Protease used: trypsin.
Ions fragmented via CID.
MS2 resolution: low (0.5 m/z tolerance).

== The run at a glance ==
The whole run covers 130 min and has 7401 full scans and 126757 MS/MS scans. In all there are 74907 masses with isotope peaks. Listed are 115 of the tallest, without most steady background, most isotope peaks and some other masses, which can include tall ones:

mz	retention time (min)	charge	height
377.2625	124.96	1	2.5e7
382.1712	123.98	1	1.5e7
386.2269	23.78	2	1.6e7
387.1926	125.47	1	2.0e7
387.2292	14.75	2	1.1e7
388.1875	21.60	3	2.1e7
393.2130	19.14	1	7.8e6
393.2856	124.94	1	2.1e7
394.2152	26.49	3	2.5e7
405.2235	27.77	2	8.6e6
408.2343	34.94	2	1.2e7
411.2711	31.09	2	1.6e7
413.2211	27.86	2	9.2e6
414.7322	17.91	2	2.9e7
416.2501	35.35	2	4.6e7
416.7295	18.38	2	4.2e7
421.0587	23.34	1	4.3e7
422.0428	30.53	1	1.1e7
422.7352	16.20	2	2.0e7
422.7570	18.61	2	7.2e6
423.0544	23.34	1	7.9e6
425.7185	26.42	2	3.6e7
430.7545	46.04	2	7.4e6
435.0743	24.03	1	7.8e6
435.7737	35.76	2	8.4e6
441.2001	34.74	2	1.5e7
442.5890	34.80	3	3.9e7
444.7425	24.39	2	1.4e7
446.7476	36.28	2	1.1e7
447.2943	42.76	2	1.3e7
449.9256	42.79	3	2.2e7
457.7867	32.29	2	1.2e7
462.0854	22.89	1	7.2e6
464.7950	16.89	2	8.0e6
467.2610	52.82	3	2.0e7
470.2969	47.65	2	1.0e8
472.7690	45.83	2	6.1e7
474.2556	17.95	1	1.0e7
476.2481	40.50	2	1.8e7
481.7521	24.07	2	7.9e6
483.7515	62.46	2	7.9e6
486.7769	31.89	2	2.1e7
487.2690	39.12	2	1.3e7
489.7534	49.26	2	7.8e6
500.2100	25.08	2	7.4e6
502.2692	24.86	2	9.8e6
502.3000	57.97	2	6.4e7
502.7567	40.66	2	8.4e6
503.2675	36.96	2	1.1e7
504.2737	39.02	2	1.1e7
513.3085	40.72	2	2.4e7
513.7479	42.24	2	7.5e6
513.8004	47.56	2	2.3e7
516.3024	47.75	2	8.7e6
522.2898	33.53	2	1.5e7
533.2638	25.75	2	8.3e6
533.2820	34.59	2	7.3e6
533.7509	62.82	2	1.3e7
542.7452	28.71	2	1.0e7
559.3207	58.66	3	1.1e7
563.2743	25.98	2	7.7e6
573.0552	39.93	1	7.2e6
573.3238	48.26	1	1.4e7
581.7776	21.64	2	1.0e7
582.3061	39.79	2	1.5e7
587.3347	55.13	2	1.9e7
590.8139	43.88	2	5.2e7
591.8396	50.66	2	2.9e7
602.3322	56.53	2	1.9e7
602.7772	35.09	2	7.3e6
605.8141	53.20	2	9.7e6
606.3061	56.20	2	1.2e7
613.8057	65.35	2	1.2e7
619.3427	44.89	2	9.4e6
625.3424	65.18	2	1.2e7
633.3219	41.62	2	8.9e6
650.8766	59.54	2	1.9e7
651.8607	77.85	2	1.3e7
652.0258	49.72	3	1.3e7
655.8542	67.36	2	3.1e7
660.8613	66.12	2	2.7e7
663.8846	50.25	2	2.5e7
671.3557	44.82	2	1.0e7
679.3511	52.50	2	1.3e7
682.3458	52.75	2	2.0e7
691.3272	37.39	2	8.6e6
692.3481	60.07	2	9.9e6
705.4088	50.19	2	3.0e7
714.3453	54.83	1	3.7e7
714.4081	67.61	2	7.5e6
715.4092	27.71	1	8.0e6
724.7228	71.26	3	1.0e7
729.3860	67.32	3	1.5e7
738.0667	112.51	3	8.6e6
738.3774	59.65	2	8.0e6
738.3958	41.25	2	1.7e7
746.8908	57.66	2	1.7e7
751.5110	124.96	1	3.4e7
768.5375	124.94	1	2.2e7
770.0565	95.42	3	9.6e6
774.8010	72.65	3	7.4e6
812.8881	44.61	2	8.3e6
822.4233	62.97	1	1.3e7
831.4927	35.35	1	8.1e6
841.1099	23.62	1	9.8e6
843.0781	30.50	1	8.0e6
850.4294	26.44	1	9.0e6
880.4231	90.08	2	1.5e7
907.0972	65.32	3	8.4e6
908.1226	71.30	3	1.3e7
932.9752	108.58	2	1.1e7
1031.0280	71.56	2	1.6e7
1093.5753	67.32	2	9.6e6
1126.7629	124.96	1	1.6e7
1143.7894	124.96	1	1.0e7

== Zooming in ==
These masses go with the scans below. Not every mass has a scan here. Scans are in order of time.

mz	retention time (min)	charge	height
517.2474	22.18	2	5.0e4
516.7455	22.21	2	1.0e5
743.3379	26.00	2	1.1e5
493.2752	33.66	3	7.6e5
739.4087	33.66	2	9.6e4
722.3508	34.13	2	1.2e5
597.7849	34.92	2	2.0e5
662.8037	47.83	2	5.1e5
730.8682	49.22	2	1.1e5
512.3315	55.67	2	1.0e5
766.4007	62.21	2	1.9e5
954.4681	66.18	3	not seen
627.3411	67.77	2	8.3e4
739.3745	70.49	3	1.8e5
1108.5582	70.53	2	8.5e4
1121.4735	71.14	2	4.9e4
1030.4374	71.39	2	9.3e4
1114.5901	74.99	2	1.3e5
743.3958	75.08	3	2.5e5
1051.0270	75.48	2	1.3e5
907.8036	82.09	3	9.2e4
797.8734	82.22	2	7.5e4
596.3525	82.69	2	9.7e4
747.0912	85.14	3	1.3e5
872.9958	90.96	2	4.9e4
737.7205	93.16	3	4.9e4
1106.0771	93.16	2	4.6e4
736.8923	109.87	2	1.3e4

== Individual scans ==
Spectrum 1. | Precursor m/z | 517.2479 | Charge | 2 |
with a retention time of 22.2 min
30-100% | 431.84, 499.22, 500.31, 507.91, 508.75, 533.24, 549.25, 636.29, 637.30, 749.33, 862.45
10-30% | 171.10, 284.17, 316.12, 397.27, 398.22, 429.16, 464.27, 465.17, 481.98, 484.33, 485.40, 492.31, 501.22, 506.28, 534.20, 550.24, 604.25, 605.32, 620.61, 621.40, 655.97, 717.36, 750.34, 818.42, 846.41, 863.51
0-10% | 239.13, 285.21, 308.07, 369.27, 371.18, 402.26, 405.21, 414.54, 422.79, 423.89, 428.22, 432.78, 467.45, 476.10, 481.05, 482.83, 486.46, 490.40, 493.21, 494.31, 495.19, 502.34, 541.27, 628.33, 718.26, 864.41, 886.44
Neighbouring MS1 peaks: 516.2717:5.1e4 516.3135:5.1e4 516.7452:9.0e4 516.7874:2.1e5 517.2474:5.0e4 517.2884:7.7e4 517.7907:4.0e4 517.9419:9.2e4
Fragment assignments: y4 476.10, y5 +G 533.24, y6 +A 604.25, y7 +L 717.36, y8 +E 846.41, y8(2+) 423.89, b3 +DAE 316.12, b4 +L 429.16, b5 +A 500.31, b9 886.44, precursor-H2O(2+) 507.91, b5 13C 501.22, y5 13C 534.20, y6 13C 605.32, y7 13C 718.26
Top candidate: DAELAGEEAK with an M+1 precursor (confidence 99%)

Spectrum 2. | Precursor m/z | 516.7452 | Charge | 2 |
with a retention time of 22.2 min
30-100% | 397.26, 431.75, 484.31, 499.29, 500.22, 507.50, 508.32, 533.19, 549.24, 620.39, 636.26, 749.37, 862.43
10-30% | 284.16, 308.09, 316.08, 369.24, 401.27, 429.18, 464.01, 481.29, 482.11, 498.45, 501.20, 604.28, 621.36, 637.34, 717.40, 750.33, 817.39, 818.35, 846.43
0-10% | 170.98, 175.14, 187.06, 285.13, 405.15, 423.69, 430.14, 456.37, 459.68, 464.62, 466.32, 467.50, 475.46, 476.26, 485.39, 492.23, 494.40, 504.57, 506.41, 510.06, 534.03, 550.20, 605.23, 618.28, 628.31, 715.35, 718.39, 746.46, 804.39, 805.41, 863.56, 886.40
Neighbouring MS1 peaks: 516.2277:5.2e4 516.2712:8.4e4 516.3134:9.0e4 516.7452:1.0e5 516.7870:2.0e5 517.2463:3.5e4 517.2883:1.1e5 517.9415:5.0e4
Fragment assignments: y4 476.26, y5 +G 533.19, y6 +A 604.28, y7 +L 717.40, y8 +E 846.43, y8(2+) 423.69, b2 +DA 187.06, b3 +E 316.08, b4 +L 429.18, b9 886.40, a4 401.27, precursor-H2O(2+) 507.50, b4 13C 430.14, y5 13C 534.03, y6 13C 605.23, y7 13C 718.39
Top candidate: DAELAGEEAK (confidence 95%)

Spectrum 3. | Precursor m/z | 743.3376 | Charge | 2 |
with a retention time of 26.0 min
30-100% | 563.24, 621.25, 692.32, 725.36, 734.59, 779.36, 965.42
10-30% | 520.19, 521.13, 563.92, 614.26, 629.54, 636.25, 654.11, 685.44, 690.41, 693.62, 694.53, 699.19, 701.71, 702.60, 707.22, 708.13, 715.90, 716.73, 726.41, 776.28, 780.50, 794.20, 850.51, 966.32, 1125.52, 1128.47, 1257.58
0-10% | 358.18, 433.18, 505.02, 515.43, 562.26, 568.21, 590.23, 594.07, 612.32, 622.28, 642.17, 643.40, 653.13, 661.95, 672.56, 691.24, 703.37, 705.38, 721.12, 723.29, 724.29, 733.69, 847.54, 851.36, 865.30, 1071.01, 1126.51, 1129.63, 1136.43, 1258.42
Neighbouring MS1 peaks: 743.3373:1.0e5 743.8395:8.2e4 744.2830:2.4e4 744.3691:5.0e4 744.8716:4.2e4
Fragment assignments: y5 433.18, y6 +S 520.19, y7 +T 621.25, y8 +A 692.32, y9 +S 779.36, y10 +A 850.51, y11 +D 965.42, y12 +Y 1128.47, y13 +E 1257.58, y13(2+) 629.54, b3 +VEE 358.18, b5 +YD 636.25, b6 +A 707.22, b7 +S 794.20, b8 +A 865.30, b7-H2O 776.28, b11-H2O 1136.43, precursor-H2O(2+) 734.59, y7 13C 622.28, y9 13C 780.50, y10 13C 851.36, y12 13C 1129.63, y13 13C 1258.42
Top candidate: VEEYDASATSTAGGK (confidence 99%)

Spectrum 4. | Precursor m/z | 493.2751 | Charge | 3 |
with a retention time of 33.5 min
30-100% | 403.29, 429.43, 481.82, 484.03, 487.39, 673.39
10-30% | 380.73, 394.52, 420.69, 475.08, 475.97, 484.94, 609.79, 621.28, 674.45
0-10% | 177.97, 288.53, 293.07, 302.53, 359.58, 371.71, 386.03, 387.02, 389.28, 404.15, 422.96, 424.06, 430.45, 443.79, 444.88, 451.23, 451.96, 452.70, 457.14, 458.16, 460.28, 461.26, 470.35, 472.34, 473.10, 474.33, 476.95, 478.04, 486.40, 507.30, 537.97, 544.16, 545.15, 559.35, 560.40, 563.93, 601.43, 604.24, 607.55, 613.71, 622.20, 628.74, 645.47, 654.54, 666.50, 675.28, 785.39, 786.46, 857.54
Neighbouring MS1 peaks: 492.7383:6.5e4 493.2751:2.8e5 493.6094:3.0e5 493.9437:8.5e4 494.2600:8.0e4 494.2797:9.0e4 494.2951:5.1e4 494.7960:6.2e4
Fragment assignments: y4 472.34, y5 +S 559.35, y6 +N 673.39, y7(2+) +S 380.73, y8 +P 857.54, y8(2+) 429.43, y9(2+) +N 486.40, y13(2+) 654.54, b6 507.30, b7 +N 621.28, b8(2+) +P 359.58, b9(2+) +S 403.29, b10(2+) +N 460.28, b13(2+) +SLV 609.79, b14(2+) +L 666.50, b7-NH3 604.24, y8-NH3(2+) or y8-H2O(2+) 420.69, precursor-H2O(3+) 487.39, b7 13C 622.20, y6 13C 674.45
Top candidate: GIGHAANPSNSLVLK (confidence 99%)

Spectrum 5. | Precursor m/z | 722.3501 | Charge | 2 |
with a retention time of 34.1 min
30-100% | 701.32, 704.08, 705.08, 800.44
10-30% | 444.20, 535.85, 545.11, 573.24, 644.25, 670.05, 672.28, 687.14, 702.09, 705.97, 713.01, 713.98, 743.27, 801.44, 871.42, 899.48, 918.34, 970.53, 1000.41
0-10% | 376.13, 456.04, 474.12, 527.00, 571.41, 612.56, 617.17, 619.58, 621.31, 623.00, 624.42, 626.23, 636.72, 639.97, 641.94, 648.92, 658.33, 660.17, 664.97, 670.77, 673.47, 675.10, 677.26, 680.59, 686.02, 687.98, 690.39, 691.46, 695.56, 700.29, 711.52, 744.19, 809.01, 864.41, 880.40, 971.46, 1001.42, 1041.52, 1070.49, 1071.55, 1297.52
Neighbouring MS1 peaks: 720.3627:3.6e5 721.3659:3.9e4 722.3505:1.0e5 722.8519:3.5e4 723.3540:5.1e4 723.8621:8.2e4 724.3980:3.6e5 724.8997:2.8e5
Fragment assignments: y4 444.20, y5 +E 573.24, y6 +Q 701.32, y7 +V 800.44, y8 +V 899.48, y9 +A 970.53, y10 +A 1041.52, y13(2+) +ADT 664.97, b5 474.12, b6 +A 545.11, b7 +V 644.25, b8 +V 743.27, b9 +Q 871.42, b10 +E 1000.41, b13 +PEA 1297.52, b7-H2O 626.23, b8 13C 744.19, y7 13C 801.44, y9 13C 971.46, b10 13C 1001.42
Top candidate: DADTAAVVQEPEAK (confidence 99%)

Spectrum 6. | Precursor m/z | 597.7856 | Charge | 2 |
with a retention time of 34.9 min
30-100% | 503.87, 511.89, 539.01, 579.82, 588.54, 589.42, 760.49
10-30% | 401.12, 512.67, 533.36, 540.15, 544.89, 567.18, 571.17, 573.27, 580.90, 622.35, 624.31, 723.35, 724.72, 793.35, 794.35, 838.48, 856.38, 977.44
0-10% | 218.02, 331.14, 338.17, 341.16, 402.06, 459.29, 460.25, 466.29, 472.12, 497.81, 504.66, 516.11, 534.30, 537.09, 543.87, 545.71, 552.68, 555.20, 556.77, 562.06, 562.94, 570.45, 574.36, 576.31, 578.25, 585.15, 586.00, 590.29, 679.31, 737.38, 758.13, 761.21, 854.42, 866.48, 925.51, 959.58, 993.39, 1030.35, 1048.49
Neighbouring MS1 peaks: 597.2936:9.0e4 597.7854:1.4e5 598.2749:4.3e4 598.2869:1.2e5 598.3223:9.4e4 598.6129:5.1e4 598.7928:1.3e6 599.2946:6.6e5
Fragment assignments: y2 +AK 218.02, y3 +L 331.14, y4 +Q 459.29, y5 +Y 622.35, y6 +T 723.35, y7 +D 838.48, y8 +S 925.51, y9(2+) +P 511.89, b5 472.12, b6 +T 573.27, b9 +YQL 977.44, b10 +A 1048.49, b6-H2O 555.20, b9-H2O 959.58, precursor-H2O(2+) 588.54, b6 13C 574.36
Top candidate: DGPSDTYQLAK (confidence 99%)

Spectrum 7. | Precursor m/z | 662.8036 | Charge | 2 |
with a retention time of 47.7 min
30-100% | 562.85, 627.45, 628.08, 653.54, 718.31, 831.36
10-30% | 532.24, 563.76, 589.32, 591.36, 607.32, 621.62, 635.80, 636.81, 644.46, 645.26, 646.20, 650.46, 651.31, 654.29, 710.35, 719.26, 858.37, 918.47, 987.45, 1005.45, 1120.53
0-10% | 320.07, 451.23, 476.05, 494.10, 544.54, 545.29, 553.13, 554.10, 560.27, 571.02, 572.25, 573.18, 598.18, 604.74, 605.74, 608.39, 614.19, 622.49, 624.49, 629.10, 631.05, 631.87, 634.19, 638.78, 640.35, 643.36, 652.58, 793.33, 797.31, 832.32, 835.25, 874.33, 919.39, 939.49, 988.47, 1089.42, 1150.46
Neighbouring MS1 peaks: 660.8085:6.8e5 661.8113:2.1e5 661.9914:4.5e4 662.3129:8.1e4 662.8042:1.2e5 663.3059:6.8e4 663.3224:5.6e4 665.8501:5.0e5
Fragment assignments: y4 532.24, y6 +GE 718.31, y7 +L 831.36, y8 +S 918.47, y9 +S 1005.45, y10 +D 1120.53, y11(2+) +F 634.19, b3 +GFD 320.07, b5 +SS 494.10, b6 +L 607.32, b8 +GE 793.33, b11 +DEI 1150.46, y5-H2O 643.36, y9-H2O 987.45, b6-H2O 589.32, precursor-H2O(2+) 653.54, b6 13C 608.39, y6 13C 719.26, y7 13C 832.32, y8 13C 919.39
Top candidate: GFDSSLGEDEIR (confidence 99%)

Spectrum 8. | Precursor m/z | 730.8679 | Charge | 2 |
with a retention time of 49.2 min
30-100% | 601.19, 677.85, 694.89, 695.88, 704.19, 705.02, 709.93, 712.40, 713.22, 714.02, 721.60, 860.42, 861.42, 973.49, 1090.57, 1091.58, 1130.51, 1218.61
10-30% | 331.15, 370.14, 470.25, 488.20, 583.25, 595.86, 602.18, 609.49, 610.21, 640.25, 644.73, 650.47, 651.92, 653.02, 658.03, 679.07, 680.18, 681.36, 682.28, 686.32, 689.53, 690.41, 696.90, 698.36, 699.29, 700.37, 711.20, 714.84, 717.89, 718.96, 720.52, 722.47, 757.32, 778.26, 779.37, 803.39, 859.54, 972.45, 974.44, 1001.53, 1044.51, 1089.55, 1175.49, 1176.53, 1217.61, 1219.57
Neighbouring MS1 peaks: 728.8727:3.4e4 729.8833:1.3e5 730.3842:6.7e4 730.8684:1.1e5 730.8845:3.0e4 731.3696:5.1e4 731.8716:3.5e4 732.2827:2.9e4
Fragment assignments: y3 +PSK 331.15, y6 +DEE 704.19, y7 +V 803.39, y8 +G 860.42, y9 +I 973.49, y10 +A 1044.51, y11 +M 1175.49, b5 488.20, b6 +I 601.19, b8 +GV 757.32, b10 +DE 1001.53, b11 +E 1130.51, y6-H2O 686.32, b5-H2O 470.25, b6-H2O 583.25, b7-H2O 640.25, precursor-H2O(2+) 721.60, b6 13C 602.18, y8 13C 861.42, y9 13C 974.44, y11 13C 1176.53
Top candidate: TAIMAIGVDEEPSK (confidence 99%)

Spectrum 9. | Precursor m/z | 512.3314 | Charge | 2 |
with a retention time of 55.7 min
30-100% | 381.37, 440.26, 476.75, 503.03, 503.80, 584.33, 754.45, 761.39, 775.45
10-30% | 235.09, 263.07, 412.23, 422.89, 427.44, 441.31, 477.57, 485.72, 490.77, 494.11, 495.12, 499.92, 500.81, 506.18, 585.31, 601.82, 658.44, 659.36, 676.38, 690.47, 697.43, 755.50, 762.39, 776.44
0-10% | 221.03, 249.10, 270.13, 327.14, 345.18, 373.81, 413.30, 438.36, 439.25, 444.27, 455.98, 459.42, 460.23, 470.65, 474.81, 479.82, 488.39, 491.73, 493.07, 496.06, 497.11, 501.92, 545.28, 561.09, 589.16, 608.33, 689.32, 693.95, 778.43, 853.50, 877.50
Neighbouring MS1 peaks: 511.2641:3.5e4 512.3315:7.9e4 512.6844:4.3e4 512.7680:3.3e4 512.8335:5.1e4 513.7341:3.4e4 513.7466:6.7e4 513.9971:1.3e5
Fragment assignments: y5 584.33, y6 +L 697.43, y7 +G 754.45, y8 +V 853.50, y8(2+) 427.44, y9(2+) +G 455.98, b3 +LGV 270.13, b4 +G 327.14, b5 +L 440.26, b8 +PIQ 778.43, b9 +V 877.50, b8-NH3 761.39, precursor-H2O(2+) 503.03, b5 13C 441.31, y5 13C 585.31, y7 13C 755.50, b8-NH3 13C 762.39
Top candidate: LGVGLPIQVK (confidence 99%)

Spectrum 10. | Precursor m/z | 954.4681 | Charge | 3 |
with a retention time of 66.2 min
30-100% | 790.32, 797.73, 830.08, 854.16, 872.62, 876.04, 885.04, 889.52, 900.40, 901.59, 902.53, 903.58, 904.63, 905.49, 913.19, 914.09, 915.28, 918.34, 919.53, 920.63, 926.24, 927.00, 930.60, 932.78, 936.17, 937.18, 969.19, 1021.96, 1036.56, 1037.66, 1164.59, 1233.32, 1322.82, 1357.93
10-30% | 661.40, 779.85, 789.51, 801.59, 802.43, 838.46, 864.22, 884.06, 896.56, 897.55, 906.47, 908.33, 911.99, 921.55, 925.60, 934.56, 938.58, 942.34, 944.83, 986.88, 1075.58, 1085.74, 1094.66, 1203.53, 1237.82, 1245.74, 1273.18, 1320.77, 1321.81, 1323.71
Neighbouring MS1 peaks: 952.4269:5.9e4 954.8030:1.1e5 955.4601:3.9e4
Fragment assignments: y8 790.32, y9 +V 889.52, y11 +DA 1075.58, y12 +Q 1203.53, y26(2+) 1233.32, b9 838.46, b12 +NAA 1094.66, b18(2+) 830.08, b21(2+) +QDA 986.88, b22(2+) +V 1036.56, b26(2+) 1237.82, b27(2+) +A 1273.18, b28(2+) +V 1322.82, b10-H2O 934.56
Top candidate: AVLINAGQANAATGDAGYQDAVDSAEAVAK (confidence 90%)

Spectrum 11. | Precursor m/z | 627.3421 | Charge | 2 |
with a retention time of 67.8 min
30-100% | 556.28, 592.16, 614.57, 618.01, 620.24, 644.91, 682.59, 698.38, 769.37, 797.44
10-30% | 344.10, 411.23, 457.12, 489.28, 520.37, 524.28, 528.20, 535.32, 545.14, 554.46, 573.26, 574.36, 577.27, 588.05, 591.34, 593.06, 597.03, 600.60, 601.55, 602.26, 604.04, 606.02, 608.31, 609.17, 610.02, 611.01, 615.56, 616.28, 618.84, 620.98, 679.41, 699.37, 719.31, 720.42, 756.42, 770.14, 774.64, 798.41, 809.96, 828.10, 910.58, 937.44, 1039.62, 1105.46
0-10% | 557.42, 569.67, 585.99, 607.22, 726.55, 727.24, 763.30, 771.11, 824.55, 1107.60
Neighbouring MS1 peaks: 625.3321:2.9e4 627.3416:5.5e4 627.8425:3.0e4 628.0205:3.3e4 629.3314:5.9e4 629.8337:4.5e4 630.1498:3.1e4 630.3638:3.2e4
Fragment assignments: y5 535.32, y6 +Y 698.38, y7 +V 797.44, y8 +L 910.58, y9 +E 1039.62, y9(2+) 520.37, b3 +VDE 344.10, b4 +L 457.12, b5 +V 556.28, b6 +Y 719.31, b8 +FA 937.44, b10 +GL 1107.60, precursor-H2O(2+) 618.01, b5 13C 557.42, y6 13C 699.37, y7 13C 798.41
Top candidate: VDELVYFAGLK (confidence 99%)

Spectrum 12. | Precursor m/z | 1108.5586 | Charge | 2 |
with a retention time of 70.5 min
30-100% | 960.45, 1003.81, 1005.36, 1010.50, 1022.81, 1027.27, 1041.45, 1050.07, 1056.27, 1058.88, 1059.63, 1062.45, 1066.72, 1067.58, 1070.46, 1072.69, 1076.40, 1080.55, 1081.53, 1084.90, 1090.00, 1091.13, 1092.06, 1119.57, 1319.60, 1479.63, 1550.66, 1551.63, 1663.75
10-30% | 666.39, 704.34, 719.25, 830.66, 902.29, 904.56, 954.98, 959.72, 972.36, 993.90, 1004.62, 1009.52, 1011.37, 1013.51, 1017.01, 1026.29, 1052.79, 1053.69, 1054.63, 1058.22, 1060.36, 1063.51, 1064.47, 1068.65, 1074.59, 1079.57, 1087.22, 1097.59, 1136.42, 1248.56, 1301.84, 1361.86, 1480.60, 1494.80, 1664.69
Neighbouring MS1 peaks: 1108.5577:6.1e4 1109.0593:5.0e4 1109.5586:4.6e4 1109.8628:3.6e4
Fragment assignments: y6 704.34, y8 +SI 904.56, y9 +T 1005.36, y10 +G 1062.45, y11 +G 1119.57, y12 +E 1248.56, y13 +A 1319.60, y14 +C[Carbamidomethyl] 1479.63, y15 +A 1550.66, y16 +I 1663.75, y19(2+) +PLI 993.90, y20(2+) +G 1022.81, y21(2+) +A 1058.22, b7 666.39, b11 1097.59, y20-H2O(2+) 1013.51, b11-H2O 1079.57, b16-H2O 1494.80, y10 13C 1063.51, y14 13C 1480.60, y15 13C 1551.63, y16 13C 1664.69
Top candidate: TAGPLIIAC[Carbamidomethyl]AEGGTSIEDLAEK (confidence 99%)

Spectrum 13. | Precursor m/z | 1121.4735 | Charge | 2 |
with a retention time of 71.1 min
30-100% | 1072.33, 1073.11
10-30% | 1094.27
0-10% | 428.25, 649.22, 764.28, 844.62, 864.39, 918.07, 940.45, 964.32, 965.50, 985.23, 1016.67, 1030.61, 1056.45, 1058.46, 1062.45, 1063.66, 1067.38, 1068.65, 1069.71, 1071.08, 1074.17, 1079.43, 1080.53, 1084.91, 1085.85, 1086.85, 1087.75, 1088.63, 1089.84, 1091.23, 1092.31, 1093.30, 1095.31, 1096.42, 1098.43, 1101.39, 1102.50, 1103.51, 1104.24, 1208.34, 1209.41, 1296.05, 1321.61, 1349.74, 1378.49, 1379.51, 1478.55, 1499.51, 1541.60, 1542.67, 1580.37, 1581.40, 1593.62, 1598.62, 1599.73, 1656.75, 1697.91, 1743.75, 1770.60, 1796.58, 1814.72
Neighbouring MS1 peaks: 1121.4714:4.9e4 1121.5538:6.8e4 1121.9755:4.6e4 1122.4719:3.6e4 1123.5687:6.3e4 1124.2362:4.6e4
Fragment assignments: y6 649.22, y7 +D 764.28, y9 +AE 964.32, y10 +D 1079.43, y11 +E 1208.34, y13 +GI 1378.49, y14 +Y 1541.60, y15 +D 1656.75, b9 864.39, b16 1593.62, y9 13C 965.50, y11 13C 1209.41, y13 13C 1379.51, y14 13C 1542.67
Top candidate: GGMGGILDYGIEDAEDGAAC[Carbamidomethyl]DR (confidence 90%)

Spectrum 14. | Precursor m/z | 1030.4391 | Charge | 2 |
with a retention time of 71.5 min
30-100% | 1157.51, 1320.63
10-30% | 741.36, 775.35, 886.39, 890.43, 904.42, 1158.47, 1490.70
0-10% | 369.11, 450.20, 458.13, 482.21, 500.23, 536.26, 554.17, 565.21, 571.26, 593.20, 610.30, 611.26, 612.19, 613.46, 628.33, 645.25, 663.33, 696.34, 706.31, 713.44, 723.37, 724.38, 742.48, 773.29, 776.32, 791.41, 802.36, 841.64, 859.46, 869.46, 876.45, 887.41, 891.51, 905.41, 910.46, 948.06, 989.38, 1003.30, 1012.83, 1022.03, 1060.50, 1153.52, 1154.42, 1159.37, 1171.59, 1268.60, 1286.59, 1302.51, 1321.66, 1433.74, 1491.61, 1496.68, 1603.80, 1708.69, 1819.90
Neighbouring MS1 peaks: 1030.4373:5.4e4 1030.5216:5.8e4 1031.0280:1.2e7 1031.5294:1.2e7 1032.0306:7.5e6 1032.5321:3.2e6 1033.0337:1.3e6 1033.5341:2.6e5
Fragment assignments: none
Top candidate: no reliable match

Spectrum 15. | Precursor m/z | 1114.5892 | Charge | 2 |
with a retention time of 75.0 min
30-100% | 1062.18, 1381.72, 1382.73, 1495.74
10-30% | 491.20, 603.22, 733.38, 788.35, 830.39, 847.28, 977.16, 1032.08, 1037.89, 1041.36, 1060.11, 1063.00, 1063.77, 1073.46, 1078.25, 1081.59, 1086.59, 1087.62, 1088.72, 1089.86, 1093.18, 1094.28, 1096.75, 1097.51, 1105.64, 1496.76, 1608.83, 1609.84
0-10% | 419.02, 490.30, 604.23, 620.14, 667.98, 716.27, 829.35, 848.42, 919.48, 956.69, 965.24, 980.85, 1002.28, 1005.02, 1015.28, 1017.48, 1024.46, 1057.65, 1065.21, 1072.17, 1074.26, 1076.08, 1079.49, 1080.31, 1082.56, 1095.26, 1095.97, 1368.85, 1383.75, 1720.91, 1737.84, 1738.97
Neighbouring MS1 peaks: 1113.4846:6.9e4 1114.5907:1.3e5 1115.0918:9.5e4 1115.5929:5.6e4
Fragment assignments: y5 491.20, y6 +I 604.23, y8 +LA 788.35, y14 1381.72, y15 +N 1495.74, y16 +I 1608.83, y19(2+) +C[Carbamidomethyl]AI 977.16, b5 620.14, b6 +I 733.38, b7 +N 847.28, b9 +PP 1041.36, b16 1737.84, b3-NH3 419.02, b5-NH3 603.22, b6-NH3 716.27, b7-H2O 829.35, b7-NH3 830.39, b9-NH3 1024.46, b16-NH3 1720.91, precursor-H2O(2+) 1105.64, y14 13C 1382.73, y15 13C 1496.76, y16 13C 1609.84, b16 13C 1738.97
Top candidate: QFC[Carbamidomethyl]AIINPPQSAILAIGSAEK (confidence 90%)

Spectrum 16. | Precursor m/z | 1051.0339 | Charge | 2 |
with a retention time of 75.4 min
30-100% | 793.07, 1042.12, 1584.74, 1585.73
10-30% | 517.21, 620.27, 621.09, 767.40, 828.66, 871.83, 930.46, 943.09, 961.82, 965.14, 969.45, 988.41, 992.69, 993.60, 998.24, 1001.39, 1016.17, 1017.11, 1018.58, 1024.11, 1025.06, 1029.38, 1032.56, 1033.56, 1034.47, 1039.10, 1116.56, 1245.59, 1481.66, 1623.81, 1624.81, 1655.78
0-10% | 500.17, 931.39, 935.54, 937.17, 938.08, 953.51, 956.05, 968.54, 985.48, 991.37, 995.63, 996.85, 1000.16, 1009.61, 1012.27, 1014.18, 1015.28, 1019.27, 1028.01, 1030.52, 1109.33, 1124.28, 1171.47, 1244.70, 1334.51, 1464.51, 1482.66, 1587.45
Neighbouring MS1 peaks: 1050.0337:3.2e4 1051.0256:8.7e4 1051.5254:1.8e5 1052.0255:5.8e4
Fragment assignments: y5 620.27, y6 +F 767.40, y7 +Y 930.46, y8 +V 1029.38, y9 +S 1116.56, y10 +Q 1244.70, y14 1584.74, y14(2+) 793.07, y15 +A 1655.78, y15(2+) 828.66, b5 517.21, b10 985.48, b12 +SV 1171.47, b13 +Y 1334.51, b14 +F 1481.66, b5-NH3 500.17, precursor-H2O(2+) 1042.12, y5 13C 621.09, y7 13C 931.39, y8 13C 1030.52, b14 13C 1482.66, y14 13C 1585.73
Top candidate: FNIAAPGADQSVYFPFTQK (confidence 90%)

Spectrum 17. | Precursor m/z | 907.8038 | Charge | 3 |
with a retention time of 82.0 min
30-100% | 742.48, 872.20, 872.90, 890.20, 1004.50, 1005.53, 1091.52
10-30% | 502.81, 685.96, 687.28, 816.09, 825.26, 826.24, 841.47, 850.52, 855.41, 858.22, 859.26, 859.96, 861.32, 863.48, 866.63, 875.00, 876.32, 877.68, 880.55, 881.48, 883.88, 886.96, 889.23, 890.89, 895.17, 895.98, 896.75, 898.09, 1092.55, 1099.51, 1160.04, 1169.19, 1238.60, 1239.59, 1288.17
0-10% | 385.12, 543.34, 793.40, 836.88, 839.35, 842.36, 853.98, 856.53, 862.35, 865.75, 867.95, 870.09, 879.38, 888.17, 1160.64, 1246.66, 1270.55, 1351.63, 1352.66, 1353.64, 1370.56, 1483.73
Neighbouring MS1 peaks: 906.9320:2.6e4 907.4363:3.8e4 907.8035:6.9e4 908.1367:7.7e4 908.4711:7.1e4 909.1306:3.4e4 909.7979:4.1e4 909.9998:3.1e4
Fragment assignments: y6 687.28, y9 +PGY 1004.50, y9(2+) 502.81, y10 +S 1091.52, y11 +F 1238.60, y12 +L 1351.63, y22(2+) 1169.19, b4 385.12, b14 1370.56, b14(2+) 685.96, b15 +L 1483.73, b15(2+) 742.48, b16(2+) +F 816.09, b25(2+) 1288.17, y7 or b17-H2O(2+) 850.52, y9 13C 1005.53, y10 13C 1092.55
Top candidate: LSALPVDSEGSSNLLFSPGYIDVNVK (confidence 90%)

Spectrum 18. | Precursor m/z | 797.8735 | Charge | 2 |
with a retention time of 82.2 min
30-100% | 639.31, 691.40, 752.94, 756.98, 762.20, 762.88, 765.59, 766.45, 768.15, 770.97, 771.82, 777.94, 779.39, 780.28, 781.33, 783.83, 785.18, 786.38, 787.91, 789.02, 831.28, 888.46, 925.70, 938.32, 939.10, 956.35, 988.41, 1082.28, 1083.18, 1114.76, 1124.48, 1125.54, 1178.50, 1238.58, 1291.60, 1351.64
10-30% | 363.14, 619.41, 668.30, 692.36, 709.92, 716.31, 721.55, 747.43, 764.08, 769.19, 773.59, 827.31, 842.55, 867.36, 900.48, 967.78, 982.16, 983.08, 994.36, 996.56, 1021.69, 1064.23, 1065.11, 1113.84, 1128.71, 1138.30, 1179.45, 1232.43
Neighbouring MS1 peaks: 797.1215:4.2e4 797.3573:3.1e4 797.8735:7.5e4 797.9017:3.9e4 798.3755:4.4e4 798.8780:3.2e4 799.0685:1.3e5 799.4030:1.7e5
Fragment assignments: y3 +GMR 363.14, y5 +EF 639.31, y6 +E 768.15, y7 +V 867.36, y8 +E 996.56, y9 +Q 1124.48, y10(2+) +L 619.41, b7 827.31, b8 +E 956.35, b10 +EF 1232.43, precursor-H2O(2+) 789.02, y6 13C 769.19, y9 13C 1125.54
Top candidate: DELLQEVEEFGMR (confidence 99%)

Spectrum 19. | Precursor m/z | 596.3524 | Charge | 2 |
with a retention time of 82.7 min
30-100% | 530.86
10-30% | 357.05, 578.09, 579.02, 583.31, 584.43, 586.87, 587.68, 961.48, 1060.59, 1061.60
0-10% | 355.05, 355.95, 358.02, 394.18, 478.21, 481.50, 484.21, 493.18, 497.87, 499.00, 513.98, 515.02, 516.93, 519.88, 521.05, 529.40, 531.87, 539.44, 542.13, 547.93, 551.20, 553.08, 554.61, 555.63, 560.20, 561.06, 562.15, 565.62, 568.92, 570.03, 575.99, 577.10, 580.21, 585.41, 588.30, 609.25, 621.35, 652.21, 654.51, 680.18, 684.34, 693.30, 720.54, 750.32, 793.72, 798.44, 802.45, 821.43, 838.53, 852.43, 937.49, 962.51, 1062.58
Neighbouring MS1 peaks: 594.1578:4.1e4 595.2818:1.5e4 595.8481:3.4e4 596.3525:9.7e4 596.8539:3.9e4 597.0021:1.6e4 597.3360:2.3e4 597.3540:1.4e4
Fragment assignments: y3 +YVL 394.18, y5 +TN 609.25, y8 +GSV 852.43, b5 484.21, b6 +V 583.31, b7 +T 684.34, b8 +N 798.44, b9 +Y 961.48, b10 +V 1060.59, y10-H2O(2+) or b10(2+) 530.86, precursor-NH3(2+) 588.30, b9 13C 962.51, b10 13C 1061.60
Top candidate: ILLGSVTNYVL (confidence 99%)

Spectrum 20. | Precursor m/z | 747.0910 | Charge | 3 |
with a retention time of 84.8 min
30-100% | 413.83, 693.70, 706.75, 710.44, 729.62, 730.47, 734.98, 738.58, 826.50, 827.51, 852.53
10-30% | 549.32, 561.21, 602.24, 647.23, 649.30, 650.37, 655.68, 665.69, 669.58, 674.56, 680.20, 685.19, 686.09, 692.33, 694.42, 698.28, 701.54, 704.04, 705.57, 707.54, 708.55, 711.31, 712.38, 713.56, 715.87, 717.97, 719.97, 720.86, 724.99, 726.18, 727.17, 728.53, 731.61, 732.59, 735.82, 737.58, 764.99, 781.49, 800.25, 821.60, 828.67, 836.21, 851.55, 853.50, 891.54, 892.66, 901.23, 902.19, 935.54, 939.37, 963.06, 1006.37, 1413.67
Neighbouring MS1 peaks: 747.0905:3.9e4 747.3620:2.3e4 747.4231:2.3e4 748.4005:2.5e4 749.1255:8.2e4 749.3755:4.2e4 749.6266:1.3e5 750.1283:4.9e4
Fragment assignments: y8 826.50, y8(2+) 413.83, y12(2+) 665.69, y13(2+) +G 693.70, y15(2+) +AA 764.99, y16(2+) +L 821.60, b7 710.44, b8 +A 781.49, b13(2+) 650.37, b14(2+) +L 706.75, b18(2+) 901.23, y7-NH3 712.38, b10-H2O 891.54, y14(2+) or y7 729.62, b9 or b17(2+) 852.53, y8 13C 827.51
Top candidate: ELIVAALAAGEFNLPPPPPPPK with an M+1 precursor (confidence 90%)

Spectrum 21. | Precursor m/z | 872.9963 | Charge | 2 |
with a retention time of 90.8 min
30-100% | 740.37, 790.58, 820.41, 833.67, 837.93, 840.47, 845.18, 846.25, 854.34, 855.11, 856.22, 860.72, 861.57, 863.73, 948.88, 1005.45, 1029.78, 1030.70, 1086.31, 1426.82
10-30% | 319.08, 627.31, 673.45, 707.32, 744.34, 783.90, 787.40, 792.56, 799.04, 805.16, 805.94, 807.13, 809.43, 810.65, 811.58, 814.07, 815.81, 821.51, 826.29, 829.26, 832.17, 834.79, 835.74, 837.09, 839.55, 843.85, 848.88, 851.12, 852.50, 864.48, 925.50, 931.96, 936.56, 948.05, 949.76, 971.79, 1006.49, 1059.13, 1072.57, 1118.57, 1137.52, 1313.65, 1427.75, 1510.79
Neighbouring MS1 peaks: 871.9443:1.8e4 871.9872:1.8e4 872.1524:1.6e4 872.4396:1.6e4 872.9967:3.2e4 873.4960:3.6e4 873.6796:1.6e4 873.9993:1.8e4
Fragment assignments: y3 +TAK 319.08, y6 +QLL 673.45, y7 +F 820.41, y9 +NA 1005.45, y10 +L 1118.57, y15(2+) 837.93, b6 627.31, b7 +L 740.37, b8 +N 854.34, b9 +A 925.50, b10 +F 1072.57, b12 +QL 1313.65, b13 +L 1426.82, b14-NH3 1510.79, precursor-H2O(2+) 863.73, y9 13C 1006.49, b13 13C 1427.75
Top candidate: AAEIEILNAFQLLTAK (confidence 99%)

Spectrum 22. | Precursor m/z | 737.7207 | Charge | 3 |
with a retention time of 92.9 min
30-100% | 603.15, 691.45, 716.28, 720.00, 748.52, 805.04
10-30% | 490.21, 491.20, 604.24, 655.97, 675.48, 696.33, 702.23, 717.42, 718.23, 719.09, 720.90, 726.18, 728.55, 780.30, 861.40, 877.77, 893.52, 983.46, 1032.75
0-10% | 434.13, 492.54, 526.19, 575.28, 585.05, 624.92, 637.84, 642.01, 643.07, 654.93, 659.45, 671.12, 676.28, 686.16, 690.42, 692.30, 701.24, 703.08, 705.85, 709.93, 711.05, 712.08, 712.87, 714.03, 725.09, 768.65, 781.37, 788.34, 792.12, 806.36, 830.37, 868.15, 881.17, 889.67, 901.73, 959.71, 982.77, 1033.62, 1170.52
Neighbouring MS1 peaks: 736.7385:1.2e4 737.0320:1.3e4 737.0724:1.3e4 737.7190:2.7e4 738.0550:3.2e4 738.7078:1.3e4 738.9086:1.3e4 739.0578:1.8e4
Against scan 15, the neutral mass is about 17.02 Da lighter. Shared peaks include scan 15's y5 and y8. Moved by the same mass: scan 15's b5 to 603.15, b6 to 716.28, b7 to 830.37.
Fragment assignments: y4 434.13, y5 +G 491.20, y7 +AI 675.48, y8 +L 788.34, y14(2+) 691.45, y15(2+) +N 748.52, y16(2+) +I 805.04, b4 490.21, b5 +I 603.15, b6 +I 716.28, b7 +N 830.37, b12(2+) 655.97, b17(2+) 889.67, y17(2+) or b16(2+) 861.40, b6 13C 717.42
Top candidate: [Gln->pyro-Glu]-QFC[Carbamidomethyl]AIINPPQSAILAIGSAEK (confidence 99%)

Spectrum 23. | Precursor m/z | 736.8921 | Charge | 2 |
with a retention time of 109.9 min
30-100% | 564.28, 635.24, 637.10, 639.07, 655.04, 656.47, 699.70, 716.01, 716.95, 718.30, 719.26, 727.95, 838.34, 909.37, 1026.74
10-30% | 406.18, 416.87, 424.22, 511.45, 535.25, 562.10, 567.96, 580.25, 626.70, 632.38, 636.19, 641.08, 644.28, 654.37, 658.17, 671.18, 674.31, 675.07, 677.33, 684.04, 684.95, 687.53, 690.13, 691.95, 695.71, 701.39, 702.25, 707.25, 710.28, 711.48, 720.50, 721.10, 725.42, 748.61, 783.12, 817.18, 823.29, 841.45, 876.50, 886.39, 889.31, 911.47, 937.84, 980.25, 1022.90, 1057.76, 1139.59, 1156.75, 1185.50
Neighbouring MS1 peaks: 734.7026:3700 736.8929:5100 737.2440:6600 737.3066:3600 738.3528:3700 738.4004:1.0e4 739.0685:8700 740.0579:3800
Fragment assignments: y4 564.28, y5 +A 635.24, y7 +YI 911.47, y9 +LD 1139.59, y11(2+) +DF 701.39, b5 562.10, b7 +YI 838.34, b8 +A 909.37, b10 +YL 1185.50, b6-H2O 707.25, precursor-H2O(2+) 727.95, y5 13C 636.19
Top candidate: ADFLDYIAYLLR (confidence 99%)

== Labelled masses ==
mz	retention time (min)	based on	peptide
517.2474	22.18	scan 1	DAELAGEEAK with an M+1 precursor
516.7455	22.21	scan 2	DAELAGEEAK
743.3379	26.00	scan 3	VEEYDASATSTAGGK
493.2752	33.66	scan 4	GIGHAANPSNSLVLK
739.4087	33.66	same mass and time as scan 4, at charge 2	GIGHAANPSNSLVLK
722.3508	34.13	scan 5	DADTAAVVQEPEAK
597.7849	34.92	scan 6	DGPSDTYQLAK
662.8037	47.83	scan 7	GFDSSLGEDEIR
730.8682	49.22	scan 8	TAIMAIGVDEEPSK
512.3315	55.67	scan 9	LGVGLPIQVK
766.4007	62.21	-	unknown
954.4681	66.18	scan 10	AVLINAGQANAATGDAGYQDAVDSAEAVAK
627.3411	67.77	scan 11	VDELVYFAGLK
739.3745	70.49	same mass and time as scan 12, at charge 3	TAGPLIIAC[Carbamidomethyl]AEGGTSIEDLAEK
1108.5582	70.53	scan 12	TAGPLIIAC[Carbamidomethyl]AEGGTSIEDLAEK
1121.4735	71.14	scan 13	GGMGGILDYGIEDAEDGAAC[Carbamidomethyl]DR
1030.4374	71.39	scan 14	unknown
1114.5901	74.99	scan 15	QFC[Carbamidomethyl]AIINPPQSAILAIGSAEK
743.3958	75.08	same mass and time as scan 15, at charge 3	QFC[Carbamidomethyl]AIINPPQSAILAIGSAEK
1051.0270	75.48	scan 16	FNIAAPGADQSVYFPFTQK
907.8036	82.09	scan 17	LSALPVDSEGSSNLLFSPGYIDVNVK
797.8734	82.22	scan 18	DELLQEVEEFGMR
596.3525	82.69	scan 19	ILLGSVTNYVL
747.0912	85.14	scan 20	ELIVAALAAGEFNLPPPPPPPK with an M+1 precursor
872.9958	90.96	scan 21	AAEIEILNAFQLLTAK
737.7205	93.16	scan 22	[Gln->pyro-Glu]-QFC[Carbamidomethyl]AIINPPQSAILAIGSAEK
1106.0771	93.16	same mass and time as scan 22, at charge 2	[Gln->pyro-Glu]-QFC[Carbamidomethyl]AIINPPQSAILAIGSAEK
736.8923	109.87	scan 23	ADFLDYIAYLLR